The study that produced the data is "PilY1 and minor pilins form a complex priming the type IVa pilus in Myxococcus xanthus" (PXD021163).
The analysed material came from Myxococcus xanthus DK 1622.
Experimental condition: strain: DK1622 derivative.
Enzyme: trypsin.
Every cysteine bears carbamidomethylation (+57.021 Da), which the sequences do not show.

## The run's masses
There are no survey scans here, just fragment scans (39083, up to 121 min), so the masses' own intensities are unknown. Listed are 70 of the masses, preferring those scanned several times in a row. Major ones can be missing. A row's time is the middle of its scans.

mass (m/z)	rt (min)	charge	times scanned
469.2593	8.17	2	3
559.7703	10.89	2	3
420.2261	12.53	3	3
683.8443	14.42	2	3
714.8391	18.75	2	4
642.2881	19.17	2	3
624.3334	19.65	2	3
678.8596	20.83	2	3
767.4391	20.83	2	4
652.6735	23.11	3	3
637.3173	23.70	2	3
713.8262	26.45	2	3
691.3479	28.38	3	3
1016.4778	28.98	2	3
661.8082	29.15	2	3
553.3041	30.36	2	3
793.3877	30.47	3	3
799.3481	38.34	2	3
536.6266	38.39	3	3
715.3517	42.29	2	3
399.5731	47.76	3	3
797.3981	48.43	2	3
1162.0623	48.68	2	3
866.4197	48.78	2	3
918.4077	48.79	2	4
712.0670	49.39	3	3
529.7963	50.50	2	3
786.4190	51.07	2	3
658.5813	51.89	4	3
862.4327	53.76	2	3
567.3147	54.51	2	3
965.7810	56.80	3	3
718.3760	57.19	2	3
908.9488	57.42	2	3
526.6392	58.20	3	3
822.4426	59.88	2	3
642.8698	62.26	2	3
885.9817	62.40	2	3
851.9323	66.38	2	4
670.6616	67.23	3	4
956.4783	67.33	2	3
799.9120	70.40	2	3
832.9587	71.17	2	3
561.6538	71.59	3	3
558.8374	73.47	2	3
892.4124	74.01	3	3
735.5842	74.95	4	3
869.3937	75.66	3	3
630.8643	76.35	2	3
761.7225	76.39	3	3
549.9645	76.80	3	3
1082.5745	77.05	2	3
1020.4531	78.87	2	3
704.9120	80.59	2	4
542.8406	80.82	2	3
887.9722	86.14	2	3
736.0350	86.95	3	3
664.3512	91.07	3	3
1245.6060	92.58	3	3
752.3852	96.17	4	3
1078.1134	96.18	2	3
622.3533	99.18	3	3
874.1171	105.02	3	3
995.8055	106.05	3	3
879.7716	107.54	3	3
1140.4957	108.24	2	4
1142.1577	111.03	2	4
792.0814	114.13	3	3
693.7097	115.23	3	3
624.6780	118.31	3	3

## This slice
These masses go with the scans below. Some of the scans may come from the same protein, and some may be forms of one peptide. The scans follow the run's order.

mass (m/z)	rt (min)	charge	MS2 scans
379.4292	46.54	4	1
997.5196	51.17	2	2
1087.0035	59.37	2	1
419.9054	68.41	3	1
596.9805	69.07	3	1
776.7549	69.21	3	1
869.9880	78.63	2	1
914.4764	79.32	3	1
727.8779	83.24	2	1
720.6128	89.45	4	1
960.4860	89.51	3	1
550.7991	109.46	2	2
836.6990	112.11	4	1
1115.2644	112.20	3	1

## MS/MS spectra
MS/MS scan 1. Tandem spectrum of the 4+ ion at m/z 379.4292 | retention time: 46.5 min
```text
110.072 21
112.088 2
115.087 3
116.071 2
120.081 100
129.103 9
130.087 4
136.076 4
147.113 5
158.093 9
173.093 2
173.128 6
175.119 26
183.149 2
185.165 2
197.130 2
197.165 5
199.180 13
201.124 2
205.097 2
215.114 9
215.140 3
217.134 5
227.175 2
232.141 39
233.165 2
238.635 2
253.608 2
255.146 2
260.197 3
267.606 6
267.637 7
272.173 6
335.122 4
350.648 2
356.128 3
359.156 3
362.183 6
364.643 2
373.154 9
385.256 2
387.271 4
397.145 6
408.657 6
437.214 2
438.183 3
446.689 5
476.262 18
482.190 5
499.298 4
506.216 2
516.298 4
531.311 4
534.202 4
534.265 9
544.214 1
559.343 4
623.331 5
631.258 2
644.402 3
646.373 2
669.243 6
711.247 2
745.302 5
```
Likeliest peptide: NPHGSDHFFPFGR
Confidence: 90%
Lower-ranked matches: none
Source protein: Cytochrome P450 family protein (MXAN_1743, Q1DBI0)
Peak identities: immonium H at 110.072; immonium R-17 at 112.088; immonium F at 120.081; y1-17 at 158.093; y1 at 175.119; internal-FG at 205.097; y2-17 at 215.114; y2 at 232.141; y4^2 at 238.635; y3-17 at 362.183; b7-17^2 at 364.643; b7^2 at 373.154; internal-HGSD at 397.145; b8^2 at 446.689; y4 at 476.262; y5 at 623.331; internal-PHGSDH at 631.258; b7 at 745.302

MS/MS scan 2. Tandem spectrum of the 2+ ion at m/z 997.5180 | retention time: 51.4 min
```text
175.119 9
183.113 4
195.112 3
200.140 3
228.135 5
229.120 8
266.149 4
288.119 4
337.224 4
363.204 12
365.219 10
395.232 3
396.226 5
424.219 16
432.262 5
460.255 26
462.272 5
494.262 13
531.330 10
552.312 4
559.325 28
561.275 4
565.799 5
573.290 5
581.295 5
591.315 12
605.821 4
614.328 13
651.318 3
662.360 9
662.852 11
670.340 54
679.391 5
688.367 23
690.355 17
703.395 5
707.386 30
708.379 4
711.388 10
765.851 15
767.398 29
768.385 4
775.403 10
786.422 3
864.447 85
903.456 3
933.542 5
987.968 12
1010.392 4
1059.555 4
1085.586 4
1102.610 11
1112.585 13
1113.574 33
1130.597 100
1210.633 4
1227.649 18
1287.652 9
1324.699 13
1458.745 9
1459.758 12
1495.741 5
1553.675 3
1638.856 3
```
Likeliest peptide: QVQTLHPPTGAPPPPAVESA
Confidence: 90%
Lower-ranked matches: none
Source protein: Cytochrome P450 family protein (MXAN_1743, Q1DBI0)
Peak identities: internal-PP at 195.112; a2 at 200.140; b2 at 228.135; internal-VE at 229.120; internal-APP at 266.149; y3-18 at 288.119; internal-APPP at 363.204; internal-PPAV at 365.219; internal-PPTGA at 424.219; internal-PPPPA at 460.255; internal-PPPAV at 462.272; internal-PPAVE at 494.262; b5-18 at 552.312; internal-PPPPAV at 559.325; b11^2 at 565.799; y6 at 573.290; internal-PPAVES at 581.295; internal-PPPAVE at 591.315; b12-17^2 at 605.821; b12^2 at 614.328; b13^2 at 662.852; y7 at 670.340; a6 at 679.391; b6-17 at 690.355; b6 at 707.386; b14^2 at 711.388; y8 at 767.398; b7-18 at 786.422; y9 at 864.447; b10 at 1059.555; b11-18 at 1112.585; b11-17 at 1113.574; b11 at 1130.597; b12-17 at 1210.633; b12 at 1227.649; y14 at 1287.652; b13 at 1324.699; y17 at 1638.856

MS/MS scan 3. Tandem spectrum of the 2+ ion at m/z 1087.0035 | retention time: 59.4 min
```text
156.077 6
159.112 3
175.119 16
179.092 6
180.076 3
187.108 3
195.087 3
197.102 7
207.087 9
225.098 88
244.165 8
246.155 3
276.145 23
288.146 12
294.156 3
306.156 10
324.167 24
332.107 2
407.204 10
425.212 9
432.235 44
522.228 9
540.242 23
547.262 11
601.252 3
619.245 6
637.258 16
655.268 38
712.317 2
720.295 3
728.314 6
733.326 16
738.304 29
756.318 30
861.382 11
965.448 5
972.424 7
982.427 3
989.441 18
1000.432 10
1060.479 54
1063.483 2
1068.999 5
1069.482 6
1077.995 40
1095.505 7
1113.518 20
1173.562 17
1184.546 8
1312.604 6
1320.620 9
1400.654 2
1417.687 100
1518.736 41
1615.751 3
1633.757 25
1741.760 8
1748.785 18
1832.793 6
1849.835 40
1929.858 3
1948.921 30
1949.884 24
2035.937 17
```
Likeliest peptide: HSVTDDTPFIAQQGEDWAR
Confidence: 99%
Lower-ranked matches: none
Source protein: Cytochrome P450 family protein (MXAN_1743, Q1DBI0)
Peak identities: internal-SV-28 at 159.112; y1 at 175.119; internal-SV at 187.108; a2 at 197.102; b2-18 at 207.087; b2 at 225.098; y2 at 246.155; b3-18 at 306.156; b3 at 324.167; internal-TDD at 332.107; b4-18 at 407.204; b4 at 425.212; y3 at 432.235; b5-18 at 522.228; b5 at 540.242; y4 at 547.262; b6-18 at 637.258; b6 at 655.268; y6 at 733.326; b7-18 at 738.304; b7 at 756.318; y7 at 861.382; y8-17 at 972.424; b9-18 at 982.427; y8 at 989.441; b9 at 1000.432; y9 at 1060.479; precursor-18^2 at 1077.995; b10-18 at 1095.505; b10 at 1113.518; y10 at 1173.562; b11 at 1184.546; b12 at 1312.604; y11 at 1320.620; y12-17 at 1400.654; y12 at 1417.687; y13 at 1518.736; y14-18 at 1615.751; y14 at 1633.757; b16 at 1741.760; y15 at 1748.785; y16-17 at 1832.793; y16 at 1849.835; y17 at 1948.921; y18 at 2035.937

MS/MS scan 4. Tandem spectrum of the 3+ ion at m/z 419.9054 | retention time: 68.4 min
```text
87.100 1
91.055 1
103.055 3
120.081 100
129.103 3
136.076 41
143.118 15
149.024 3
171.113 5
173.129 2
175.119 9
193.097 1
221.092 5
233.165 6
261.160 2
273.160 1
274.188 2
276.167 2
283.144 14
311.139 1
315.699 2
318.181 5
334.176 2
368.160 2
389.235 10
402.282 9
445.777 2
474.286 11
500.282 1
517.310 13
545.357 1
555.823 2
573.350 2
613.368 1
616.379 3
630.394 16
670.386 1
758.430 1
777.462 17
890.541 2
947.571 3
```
Likeliest peptide: FYGLFLDKVR
Confidence: 99%
Lower-ranked matches: none
Source protein: Cytochrome P450 family protein (MXAN_1743, Q1DBI0)
Peak identities: immonium F at 120.081; immonium Y at 136.076; internal-GL-28 at 143.118; internal-GL at 171.113; y1 at 175.119; internal-YG-28 at 193.097; internal-YG at 221.092; internal-LF-28 at 233.165; internal-LF at 261.160; y2 at 274.188; a2 at 283.144; b2 at 311.139; y5^2 at 315.699; internal-GLF at 318.181; internal-YGL at 334.176; b3 at 368.160; y6^2 at 389.235; y3 at 402.282; y7^2 at 445.777; y8^2 at 474.286; y4-17 at 500.282; y4 at 517.310; y9^2 at 555.823; y5-17 at 613.368; y5 at 630.394; y6 at 777.462; y7 at 890.541; y8 at 947.571

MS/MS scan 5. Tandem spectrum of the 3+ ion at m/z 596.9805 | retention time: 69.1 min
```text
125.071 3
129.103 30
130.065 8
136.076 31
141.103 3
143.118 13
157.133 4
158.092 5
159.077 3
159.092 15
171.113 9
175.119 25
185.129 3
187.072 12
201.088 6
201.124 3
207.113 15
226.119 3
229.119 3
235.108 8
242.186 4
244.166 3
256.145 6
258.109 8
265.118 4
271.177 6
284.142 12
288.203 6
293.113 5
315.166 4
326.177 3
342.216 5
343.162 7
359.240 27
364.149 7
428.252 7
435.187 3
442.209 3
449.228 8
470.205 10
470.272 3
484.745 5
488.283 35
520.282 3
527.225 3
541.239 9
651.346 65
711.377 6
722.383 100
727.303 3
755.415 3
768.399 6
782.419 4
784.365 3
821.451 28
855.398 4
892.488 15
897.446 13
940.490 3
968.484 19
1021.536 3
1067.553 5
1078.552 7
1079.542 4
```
Likeliest peptide: LKDAPWGEAVAYEALR
Confidence: 98%
Lower-ranked matches: none
Source protein: Cytochrome P450 family protein (MXAN_1743, Q1DBI0)
Peak identities: immonium Y at 136.076; internal-AV-28 at 143.118; internal-AL-28 at 157.133; y1-17 at 158.092; internal-DA-28 at 159.077; immonium W at 159.092; internal-AV at 171.113; y1 at 175.119; internal-AL at 185.129; internal-DA at 187.072; internal-EA at 201.088; internal-AY-28 at 207.113; internal-AY at 235.108; b2 at 242.186; internal-PW-28 at 256.145; internal-GEA at 258.109; internal-YE-28 at 265.118; y2-17 at 271.177; internal-PW at 284.142; y2 at 288.203; internal-YE at 293.113; internal-KDA at 315.166; y5^2 at 326.177; y3-17 at 342.216; y3 at 359.240; internal-AYE at 364.149; b4 at 428.252; internal-AYEA at 435.187; b8^2 at 449.228; internal-DAPW at 470.205; y4-18 at 470.272; b9^2 at 484.745; y4 at 488.283; internal-PWGEA at 541.239; y5 at 651.346; b6 at 711.377; y6 at 722.383; b7 at 768.399; y7 at 821.451; y8 at 892.488; b8 at 897.446; a9 at 940.490; b9 at 968.484; y9 at 1021.536; b10 at 1067.553; y10 at 1078.552

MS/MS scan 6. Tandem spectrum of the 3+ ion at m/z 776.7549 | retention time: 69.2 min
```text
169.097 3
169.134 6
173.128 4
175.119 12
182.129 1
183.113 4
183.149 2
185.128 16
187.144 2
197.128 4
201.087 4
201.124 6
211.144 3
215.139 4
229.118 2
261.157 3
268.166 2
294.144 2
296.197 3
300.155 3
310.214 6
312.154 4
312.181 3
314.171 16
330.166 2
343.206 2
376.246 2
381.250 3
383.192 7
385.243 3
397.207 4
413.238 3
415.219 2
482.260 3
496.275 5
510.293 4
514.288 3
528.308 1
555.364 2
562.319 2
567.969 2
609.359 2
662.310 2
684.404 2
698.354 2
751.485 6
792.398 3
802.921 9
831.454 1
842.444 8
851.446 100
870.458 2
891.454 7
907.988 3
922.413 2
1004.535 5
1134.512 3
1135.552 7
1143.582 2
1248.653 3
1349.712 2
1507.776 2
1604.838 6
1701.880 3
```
Likeliest peptide: LAEVTLPPGTTLMISNQHLHR
Confidence: 99%
Lower-ranked matches: none
Source protein: Cytochrome P450 family protein (MXAN_1743, Q1DBI0)
Peak identities: internal-VT-28 at 173.128; y1 at 175.119; internal-VT-18 at 183.113; internal-LP-28 at 183.149; b2 at 185.128; internal-TL-28 at 187.144; internal-TL-18 at 197.128; internal-AE at 201.087; internal-VT at 201.124; internal-LP at 211.144; internal-TL at 215.139; internal-EV at 229.118; internal-AEV at 300.155; internal-EVT-18 at 312.154; y2 at 312.181; b3 at 314.171; internal-EVT at 330.166; a4 at 385.243; b4 at 413.238; b5-18 at 496.275; b5 at 514.288; y4 at 562.319; b6-18 at 609.359; y14^2 at 802.921; y15-18^2 at 842.444; y15^2 at 851.446; y7 at 891.454; y16^2 at 907.988; y8 at 1004.535; y10 at 1248.653; y11 at 1349.712; y13 at 1507.776; y14 at 1604.838; y15 at 1701.880

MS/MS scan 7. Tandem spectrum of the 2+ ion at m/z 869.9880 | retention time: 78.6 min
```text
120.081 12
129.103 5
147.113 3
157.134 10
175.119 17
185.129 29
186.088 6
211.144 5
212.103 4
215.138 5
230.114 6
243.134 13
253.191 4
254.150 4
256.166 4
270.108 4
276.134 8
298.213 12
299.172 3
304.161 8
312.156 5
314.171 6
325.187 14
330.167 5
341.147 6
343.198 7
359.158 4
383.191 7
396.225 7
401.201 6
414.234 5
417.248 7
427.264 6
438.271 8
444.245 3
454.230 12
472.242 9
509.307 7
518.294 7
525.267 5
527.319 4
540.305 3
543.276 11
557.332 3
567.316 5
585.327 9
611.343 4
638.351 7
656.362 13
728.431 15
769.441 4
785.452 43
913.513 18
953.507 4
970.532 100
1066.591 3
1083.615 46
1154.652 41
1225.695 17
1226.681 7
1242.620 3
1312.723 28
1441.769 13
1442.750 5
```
Likeliest peptide: LALESAALGQGPLTLER
Confidence: 99%
Lower-ranked matches: none
Source protein: Cytochrome P450 family protein (MXAN_1743, Q1DBI0)
Peak identities: a2 at 157.134; y1 at 175.119; b2 at 185.129; internal-GQ at 186.088; internal-PL at 211.144; internal-SAA-18 at 212.103; internal-LT at 215.138; internal-SAA at 230.114; internal-LE at 243.134; internal-AAL at 256.166; b3 at 298.213; internal-LGQ at 299.172; y2 at 304.161; internal-LES-18 at 312.156; internal-ALE at 314.171; internal-LES at 330.167; internal-SAAL at 343.198; internal-ESAA at 359.158; internal-QGPL at 396.225; internal-ALES at 401.201; y3 at 417.248; y4 at 518.294; a6 at 557.332; b6-18 at 567.316; b6 at 585.327; b7-18 at 638.351; b7 at 656.362; y6 at 728.431; b8 at 769.441; y7 at 785.452; y8 at 913.513; y9-17 at 953.507; y9 at 970.532; y10-17 at 1066.591; y10 at 1083.615; y11 at 1154.652; y12 at 1225.695; y13 at 1312.723; y14 at 1441.769

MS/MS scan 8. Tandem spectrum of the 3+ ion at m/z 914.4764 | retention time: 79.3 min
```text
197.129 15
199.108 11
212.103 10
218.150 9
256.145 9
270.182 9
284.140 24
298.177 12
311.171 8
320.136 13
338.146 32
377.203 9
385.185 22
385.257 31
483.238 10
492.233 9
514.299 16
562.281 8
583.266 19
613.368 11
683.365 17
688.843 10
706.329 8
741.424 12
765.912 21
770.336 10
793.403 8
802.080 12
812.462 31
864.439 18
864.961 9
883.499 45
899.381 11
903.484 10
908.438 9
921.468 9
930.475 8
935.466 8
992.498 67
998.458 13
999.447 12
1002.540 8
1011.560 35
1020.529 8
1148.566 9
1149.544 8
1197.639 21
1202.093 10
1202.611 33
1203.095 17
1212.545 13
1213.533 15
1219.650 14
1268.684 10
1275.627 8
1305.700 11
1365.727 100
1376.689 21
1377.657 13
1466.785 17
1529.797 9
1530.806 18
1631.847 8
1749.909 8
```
Likeliest peptide: KHAMDPLAQPWTPAWQAAQVEPLR
Confidence: 90%
Lower-ranked matches: none
Source protein: Cytochrome P450 family protein (MXAN_1743, Q1DBI0)
Peak identities: internal-TP at 199.108; internal-PW-28 at 256.145; internal-PW at 284.140; internal-PWT at 385.185; y3 at 385.257; internal-AQPW at 483.238; y4 at 514.299; b5 at 583.266; y5 at 613.368; y12^2 at 683.365; b12^2 at 688.843; y6 at 741.424; b7 at 793.403; y7 at 812.462; b8 at 864.439; y8 at 883.499; y16-18^2 at 930.475; b9 at 992.498; y9 at 1011.560; y10 at 1197.639; y11 at 1268.684; b11 at 1275.627; y12 at 1365.727; b12 at 1376.689; y13 at 1466.785; y15 at 1749.909

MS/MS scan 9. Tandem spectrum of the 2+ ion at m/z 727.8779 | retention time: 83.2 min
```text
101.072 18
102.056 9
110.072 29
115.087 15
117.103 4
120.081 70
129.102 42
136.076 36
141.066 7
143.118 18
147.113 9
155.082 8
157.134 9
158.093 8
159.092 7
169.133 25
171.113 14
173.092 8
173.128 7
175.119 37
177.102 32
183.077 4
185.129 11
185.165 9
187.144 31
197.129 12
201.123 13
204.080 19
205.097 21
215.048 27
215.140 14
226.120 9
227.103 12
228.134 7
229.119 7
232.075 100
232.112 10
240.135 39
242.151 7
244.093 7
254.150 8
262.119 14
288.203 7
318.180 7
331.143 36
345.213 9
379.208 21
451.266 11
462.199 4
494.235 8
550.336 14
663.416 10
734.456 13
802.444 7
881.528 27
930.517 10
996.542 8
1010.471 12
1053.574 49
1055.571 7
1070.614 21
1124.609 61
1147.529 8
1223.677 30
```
Likeliest peptide: ACVAGDFAIVYLR
Confidence: 99%
Lower-ranked matches: none
Source protein: Cytochrome P450 family protein (MXAN_1743, Q1DBI0)
Peak identities: immonium F at 120.081; immonium Y at 136.076; internal-VA-28 at 143.118; internal-AI-28 at 157.134; y1-17 at 158.093; internal-VA at 171.113; y1 at 175.119; internal-AI at 185.129; a2 at 204.080; internal-VAG at 228.134; b2 at 232.075; internal-AGD at 244.093; y2 at 288.203; b3 at 331.143; y3 at 451.266; y4 at 550.336; y5 at 663.416; y6 at 734.456; y7 at 881.528; y8 at 996.542; y9 at 1053.574; y10 at 1124.609; y11 at 1223.677
Apparently also in the isolation window: GFGFIVQDGGGEDVFVHHSAINMDGFR/4 at m/z 727.84, with b2 at 205.097; b3 at 262.119; y3 at 379.208; y4 at 494.235; y9 at 1010.471; y10 at 1147.529

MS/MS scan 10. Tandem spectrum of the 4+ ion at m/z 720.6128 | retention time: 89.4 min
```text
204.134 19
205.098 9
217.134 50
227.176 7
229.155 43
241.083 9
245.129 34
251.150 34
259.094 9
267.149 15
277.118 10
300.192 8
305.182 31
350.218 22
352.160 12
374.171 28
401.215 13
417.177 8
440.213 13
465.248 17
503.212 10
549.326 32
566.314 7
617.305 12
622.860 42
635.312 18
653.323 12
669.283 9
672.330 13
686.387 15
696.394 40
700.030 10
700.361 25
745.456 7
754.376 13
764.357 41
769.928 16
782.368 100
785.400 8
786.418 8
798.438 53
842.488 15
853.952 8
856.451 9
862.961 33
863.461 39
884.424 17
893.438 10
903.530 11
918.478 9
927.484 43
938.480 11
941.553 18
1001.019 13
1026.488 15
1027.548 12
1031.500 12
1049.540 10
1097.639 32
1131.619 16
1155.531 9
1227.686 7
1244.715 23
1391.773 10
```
Likeliest peptide: IHVDSTEPFEEGFFFGVVRPQGVTGK
Confidence: 99%
Lower-ranked matches: none
Source protein: Cytochrome P450 family protein (MXAN_1743, Q1DBI0)
Peak identities: y2 at 204.134; internal-GF at 205.098; internal-PF-28 at 217.134; internal-EE-18 at 241.083; internal-PF at 245.129; b2 at 251.150; internal-EE at 259.094; internal-FE at 277.118; y3 at 305.182; b3 at 350.218; internal-HVD at 352.160; internal-EPF at 374.171; b8^2 at 440.213; b4 at 465.248; internal-EPFE at 503.212; y11^2 at 549.326; y12^2 at 622.860; b6-18 at 635.312; b6 at 653.323; y7 at 686.387; y13^2 at 696.394; y19^3 at 700.030; y19^3 13C at 700.361; a7 at 754.376; b7-18 at 764.357; y14^2 at 769.928; b7 at 782.368; y15^2 at 798.438; y8 at 842.488; y16-18^2 at 853.952; y16^2 at 862.961; y16^2 13C at 863.461; y17-18^2 at 918.478; y17^2 at 927.484; y9 at 941.553; y18^2 at 1001.019; b9 at 1026.488; y19^2 at 1049.540; y11 at 1097.639; b10 at 1155.531; y12-17 at 1227.686; y12 at 1244.715; y13 at 1391.773

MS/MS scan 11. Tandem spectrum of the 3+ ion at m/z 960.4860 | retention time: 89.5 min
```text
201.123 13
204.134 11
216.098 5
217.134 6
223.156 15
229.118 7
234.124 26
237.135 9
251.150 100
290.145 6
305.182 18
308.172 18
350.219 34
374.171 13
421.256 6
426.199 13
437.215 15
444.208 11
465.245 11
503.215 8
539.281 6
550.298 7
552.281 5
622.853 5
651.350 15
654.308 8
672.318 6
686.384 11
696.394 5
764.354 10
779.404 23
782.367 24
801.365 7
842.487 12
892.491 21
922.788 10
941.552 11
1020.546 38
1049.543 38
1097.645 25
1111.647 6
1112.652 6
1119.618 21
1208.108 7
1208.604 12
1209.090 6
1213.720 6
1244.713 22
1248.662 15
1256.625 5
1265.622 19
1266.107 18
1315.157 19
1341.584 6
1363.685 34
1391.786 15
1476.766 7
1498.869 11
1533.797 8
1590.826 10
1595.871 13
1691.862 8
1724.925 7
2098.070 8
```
Same neutral mass as scan 10, in a different charge state and at about the same time. Shared peaks include scan 10's y8, y9, y11, y12, y12^2, y13, y13^2 and y19^2.
Likeliest peptide: IHVDSTEPFEEGFFFGVVRPQGVTGK
Confidence: 99%
Lower-ranked matches: none
Source protein: Cytochrome P450 family protein (MXAN_1743, Q1DBI0)
Peak identities: internal-VT at 201.123; y2 at 204.134; a2 at 223.156; internal-HV at 237.135; b2 at 251.150; y3 at 305.182; b3 at 350.219; internal-EPF at 374.171; b4 at 465.245; internal-EPFE at 503.215; b5 at 552.281; y12^2 at 622.853; y7 at 686.384; y13^2 at 696.394; b7-18 at 764.354; b7 at 782.367; y8 at 842.487; y25^3 at 922.788; y9 at 941.552; y19^2 at 1049.543; y11 at 1097.645; y22^2 at 1208.108; y22^2 13C at 1208.604; y12 at 1244.713; y23-18^2 at 1256.625; y23^2 at 1265.622; y24^2 at 1315.157; b12 at 1341.584; y13 at 1391.786; y15 at 1595.871; y16 at 1724.925; y19 at 2098.070
Apparently also in the isolation window: EVTGGLDEVQIQTLFDR/2 at m/z 960.49, with b2 at 229.118; y2 at 290.145; y3 at 437.215; b5 at 444.208; y4 at 550.298; y5 at 651.350; b7 at 672.318; y6 at 779.404; b8 at 801.365; y7 at 892.491; y8 at 1020.546; y9 at 1119.618; y10 at 1248.662; y11 at 1363.685; y12 at 1476.766; y13 at 1533.797; y15 at 1691.862

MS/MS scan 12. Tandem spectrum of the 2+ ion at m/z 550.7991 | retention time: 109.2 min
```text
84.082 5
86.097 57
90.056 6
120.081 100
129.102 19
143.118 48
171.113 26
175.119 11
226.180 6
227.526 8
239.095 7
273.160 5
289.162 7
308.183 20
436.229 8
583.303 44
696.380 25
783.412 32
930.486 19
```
Likeliest peptide: GLFSLFFGGR
Confidence: 99%
Lower-ranked matches: none
Source protein: Cytochrome P450 family protein (MXAN_1743, Q1DBI0)
Peak identities: immonium L/I at 86.097; immonium F at 120.081; a2 at 143.118; b2 at 171.113; y1 at 175.119; y3 at 289.162; y4 at 436.229; y5 at 583.303; y6 at 696.380; y7 at 783.412; y8 at 930.486

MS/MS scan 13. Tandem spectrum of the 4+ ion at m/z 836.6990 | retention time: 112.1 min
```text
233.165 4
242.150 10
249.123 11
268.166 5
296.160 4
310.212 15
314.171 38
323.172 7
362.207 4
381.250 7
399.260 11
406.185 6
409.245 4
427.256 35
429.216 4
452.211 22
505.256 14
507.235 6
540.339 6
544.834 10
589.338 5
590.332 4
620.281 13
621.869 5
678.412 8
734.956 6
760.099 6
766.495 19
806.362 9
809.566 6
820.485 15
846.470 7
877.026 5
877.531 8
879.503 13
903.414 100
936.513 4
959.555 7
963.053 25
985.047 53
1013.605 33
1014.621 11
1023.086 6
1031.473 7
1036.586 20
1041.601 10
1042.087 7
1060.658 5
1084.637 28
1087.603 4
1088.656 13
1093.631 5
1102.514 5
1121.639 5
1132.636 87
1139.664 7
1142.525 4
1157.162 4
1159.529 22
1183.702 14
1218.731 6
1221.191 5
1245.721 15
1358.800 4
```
Likeliest peptide: RKPLASLPGPAPGILGNIGDFLGAQPWDVCAR
Confidence: 99%
Lower-ranked matches: none
Source protein: Cytochrome P450 family protein (MXAN_1743, Q1DBI0)
Peak identities: internal-LGA at 242.150; internal-LPG at 268.166; internal-PGPA at 323.172; internal-PGIL at 381.250; y3 at 406.185; y7^2 at 452.211; y4 at 505.256; y8-18^2 at 507.235; b11^2 at 544.834; y5 at 620.281; b13^2 at 621.869; b14^2 at 678.412; b15^2 at 734.956; b7 at 766.495; y6 at 806.362; b17^2 at 820.485; b18^2 at 877.026; b18^2 13C at 877.531; y7 at 903.414; b20^2 at 963.053; y8 at 1031.473; b21^2 at 1036.586; a11 at 1060.658; b11 at 1088.656; y9 at 1102.514; b23^2 at 1121.639; b24^2 at 1157.162; y10 at 1159.529; b25^2 at 1221.191
Apparently also in the isolation window: TFLQVAPEALTLLTR/2 at m/z 836.99, with b2 at 249.123; b3 at 362.207; b5 at 589.338; y9 at 1013.605; y10 at 1084.637; y11 at 1183.702

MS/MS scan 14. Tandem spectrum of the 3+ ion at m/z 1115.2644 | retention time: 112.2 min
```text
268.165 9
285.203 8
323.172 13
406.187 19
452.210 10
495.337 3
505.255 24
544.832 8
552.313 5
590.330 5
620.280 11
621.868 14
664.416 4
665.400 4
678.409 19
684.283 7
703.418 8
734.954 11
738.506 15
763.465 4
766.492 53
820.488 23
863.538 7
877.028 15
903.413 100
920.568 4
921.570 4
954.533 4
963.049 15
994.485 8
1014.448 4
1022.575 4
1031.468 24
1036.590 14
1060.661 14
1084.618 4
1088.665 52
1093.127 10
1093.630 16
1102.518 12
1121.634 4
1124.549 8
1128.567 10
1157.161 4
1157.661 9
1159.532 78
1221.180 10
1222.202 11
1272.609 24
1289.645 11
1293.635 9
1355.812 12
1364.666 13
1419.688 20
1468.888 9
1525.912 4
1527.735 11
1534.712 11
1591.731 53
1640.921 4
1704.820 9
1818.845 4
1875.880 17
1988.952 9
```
The same neutral mass as scan 13, at another charge and at about the same time. Shared peaks include scan 13's y3, y4, y5, y7, y7^2, y8, y9 and y10.
Likeliest peptide: RKPLASLPGPAPGILGNIGDFLGAQPWDVCAR
Confidence: 99%
Lower-ranked matches: none
Source protein: Cytochrome P450 family protein (MXAN_1743, Q1DBI0)
Peak identities: internal-LPG at 268.165; b2 at 285.203; internal-PGPA at 323.172; y3 at 406.187; y7^2 at 452.210; b4 at 495.337; y4 at 505.255; b11^2 at 544.832; internal-PGILGN at 552.313; y5 at 620.280; b13^2 at 621.868; b14^2 at 678.409; b15^2 at 734.954; b16^2 at 763.465; b7 at 766.492; b17^2 at 820.488; b8 at 863.538; b18^2 at 877.028; y7 at 903.413; b9 at 920.568; b9 13C at 921.570; b20-17^2 at 954.533; b20^2 at 963.049; y8-17 at 1014.448; y8 at 1031.468; b21^2 at 1036.590; a11 at 1060.661; b22-17^2 at 1084.618; b11 at 1088.665; b22^2 at 1093.127; b22^2 13C at 1093.630; y9 at 1102.518; b23^2 at 1121.634; y21^2 at 1128.567; b24^2 at 1157.161; b24^2 13C at 1157.661; y10 at 1159.532; b25^2 at 1221.180; y11 at 1272.609; y25^2 at 1289.645; b14 at 1355.812; y12 at 1419.688; b15 at 1468.888; b16 at 1525.912; y13 at 1534.712; y14 at 1591.731; y15 at 1704.820; y16 at 1818.845; y17 at 1875.880; y18 at 1988.952

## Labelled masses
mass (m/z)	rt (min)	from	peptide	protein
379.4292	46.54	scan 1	NPHGSDHFFPFGR	Cytochrome P450 family protein (Q1DBI0)
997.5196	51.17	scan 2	QVQTLHPPTGAPPPPAVESA	Cytochrome P450 family protein (Q1DBI0)
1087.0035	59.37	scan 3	HSVTDDTPFIAQQGEDWAR	Cytochrome P450 family protein (Q1DBI0)
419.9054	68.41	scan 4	FYGLFLDKVR	Cytochrome P450 family protein (Q1DBI0)
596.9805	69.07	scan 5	LKDAPWGEAVAYEALR	Cytochrome P450 family protein (Q1DBI0)
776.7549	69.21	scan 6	LAEVTLPPGTTLMISNQHLHR	Cytochrome P450 family protein (Q1DBI0)
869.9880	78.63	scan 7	LALESAALGQGPLTLER	Cytochrome P450 family protein (Q1DBI0)
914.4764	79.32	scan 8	KHAMDPLAQPWTPAWQAAQVEPLR	Cytochrome P450 family protein (Q1DBI0)
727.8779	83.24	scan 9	ACVAGDFAIVYLR	Cytochrome P450 family protein (Q1DBI0)
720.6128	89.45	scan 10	IHVDSTEPFEEGFFFGVVRPQGVTGK	Cytochrome P450 family protein (Q1DBI0)
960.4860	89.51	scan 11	IHVDSTEPFEEGFFFGVVRPQGVTGK	Cytochrome P450 family protein (Q1DBI0)
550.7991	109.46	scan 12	GLFSLFFGGR	Cytochrome P450 family protein (Q1DBI0)
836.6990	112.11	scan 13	RKPLASLPGPAPGILGNIGDFLGAQPWDVCAR	Cytochrome P450 family protein (Q1DBI0)
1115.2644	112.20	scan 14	RKPLASLPGPAPGILGNIGDFLGAQPWDVCAR	Cytochrome P450 family protein (Q1DBI0)

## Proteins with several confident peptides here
- Scans 1, 2, 3, 4, 5, 6, 7, 8, 9, 10, 11, 12, 13 and 14: 12 peptides of Cytochrome P450 family protein (MXAN_1743, Q1DBI0). These scans cover residues 8-49, 98-140, 220-229, 294-326, 345-365, 389-401, 405-417, 429-454 and 459-478 of its 478 residues.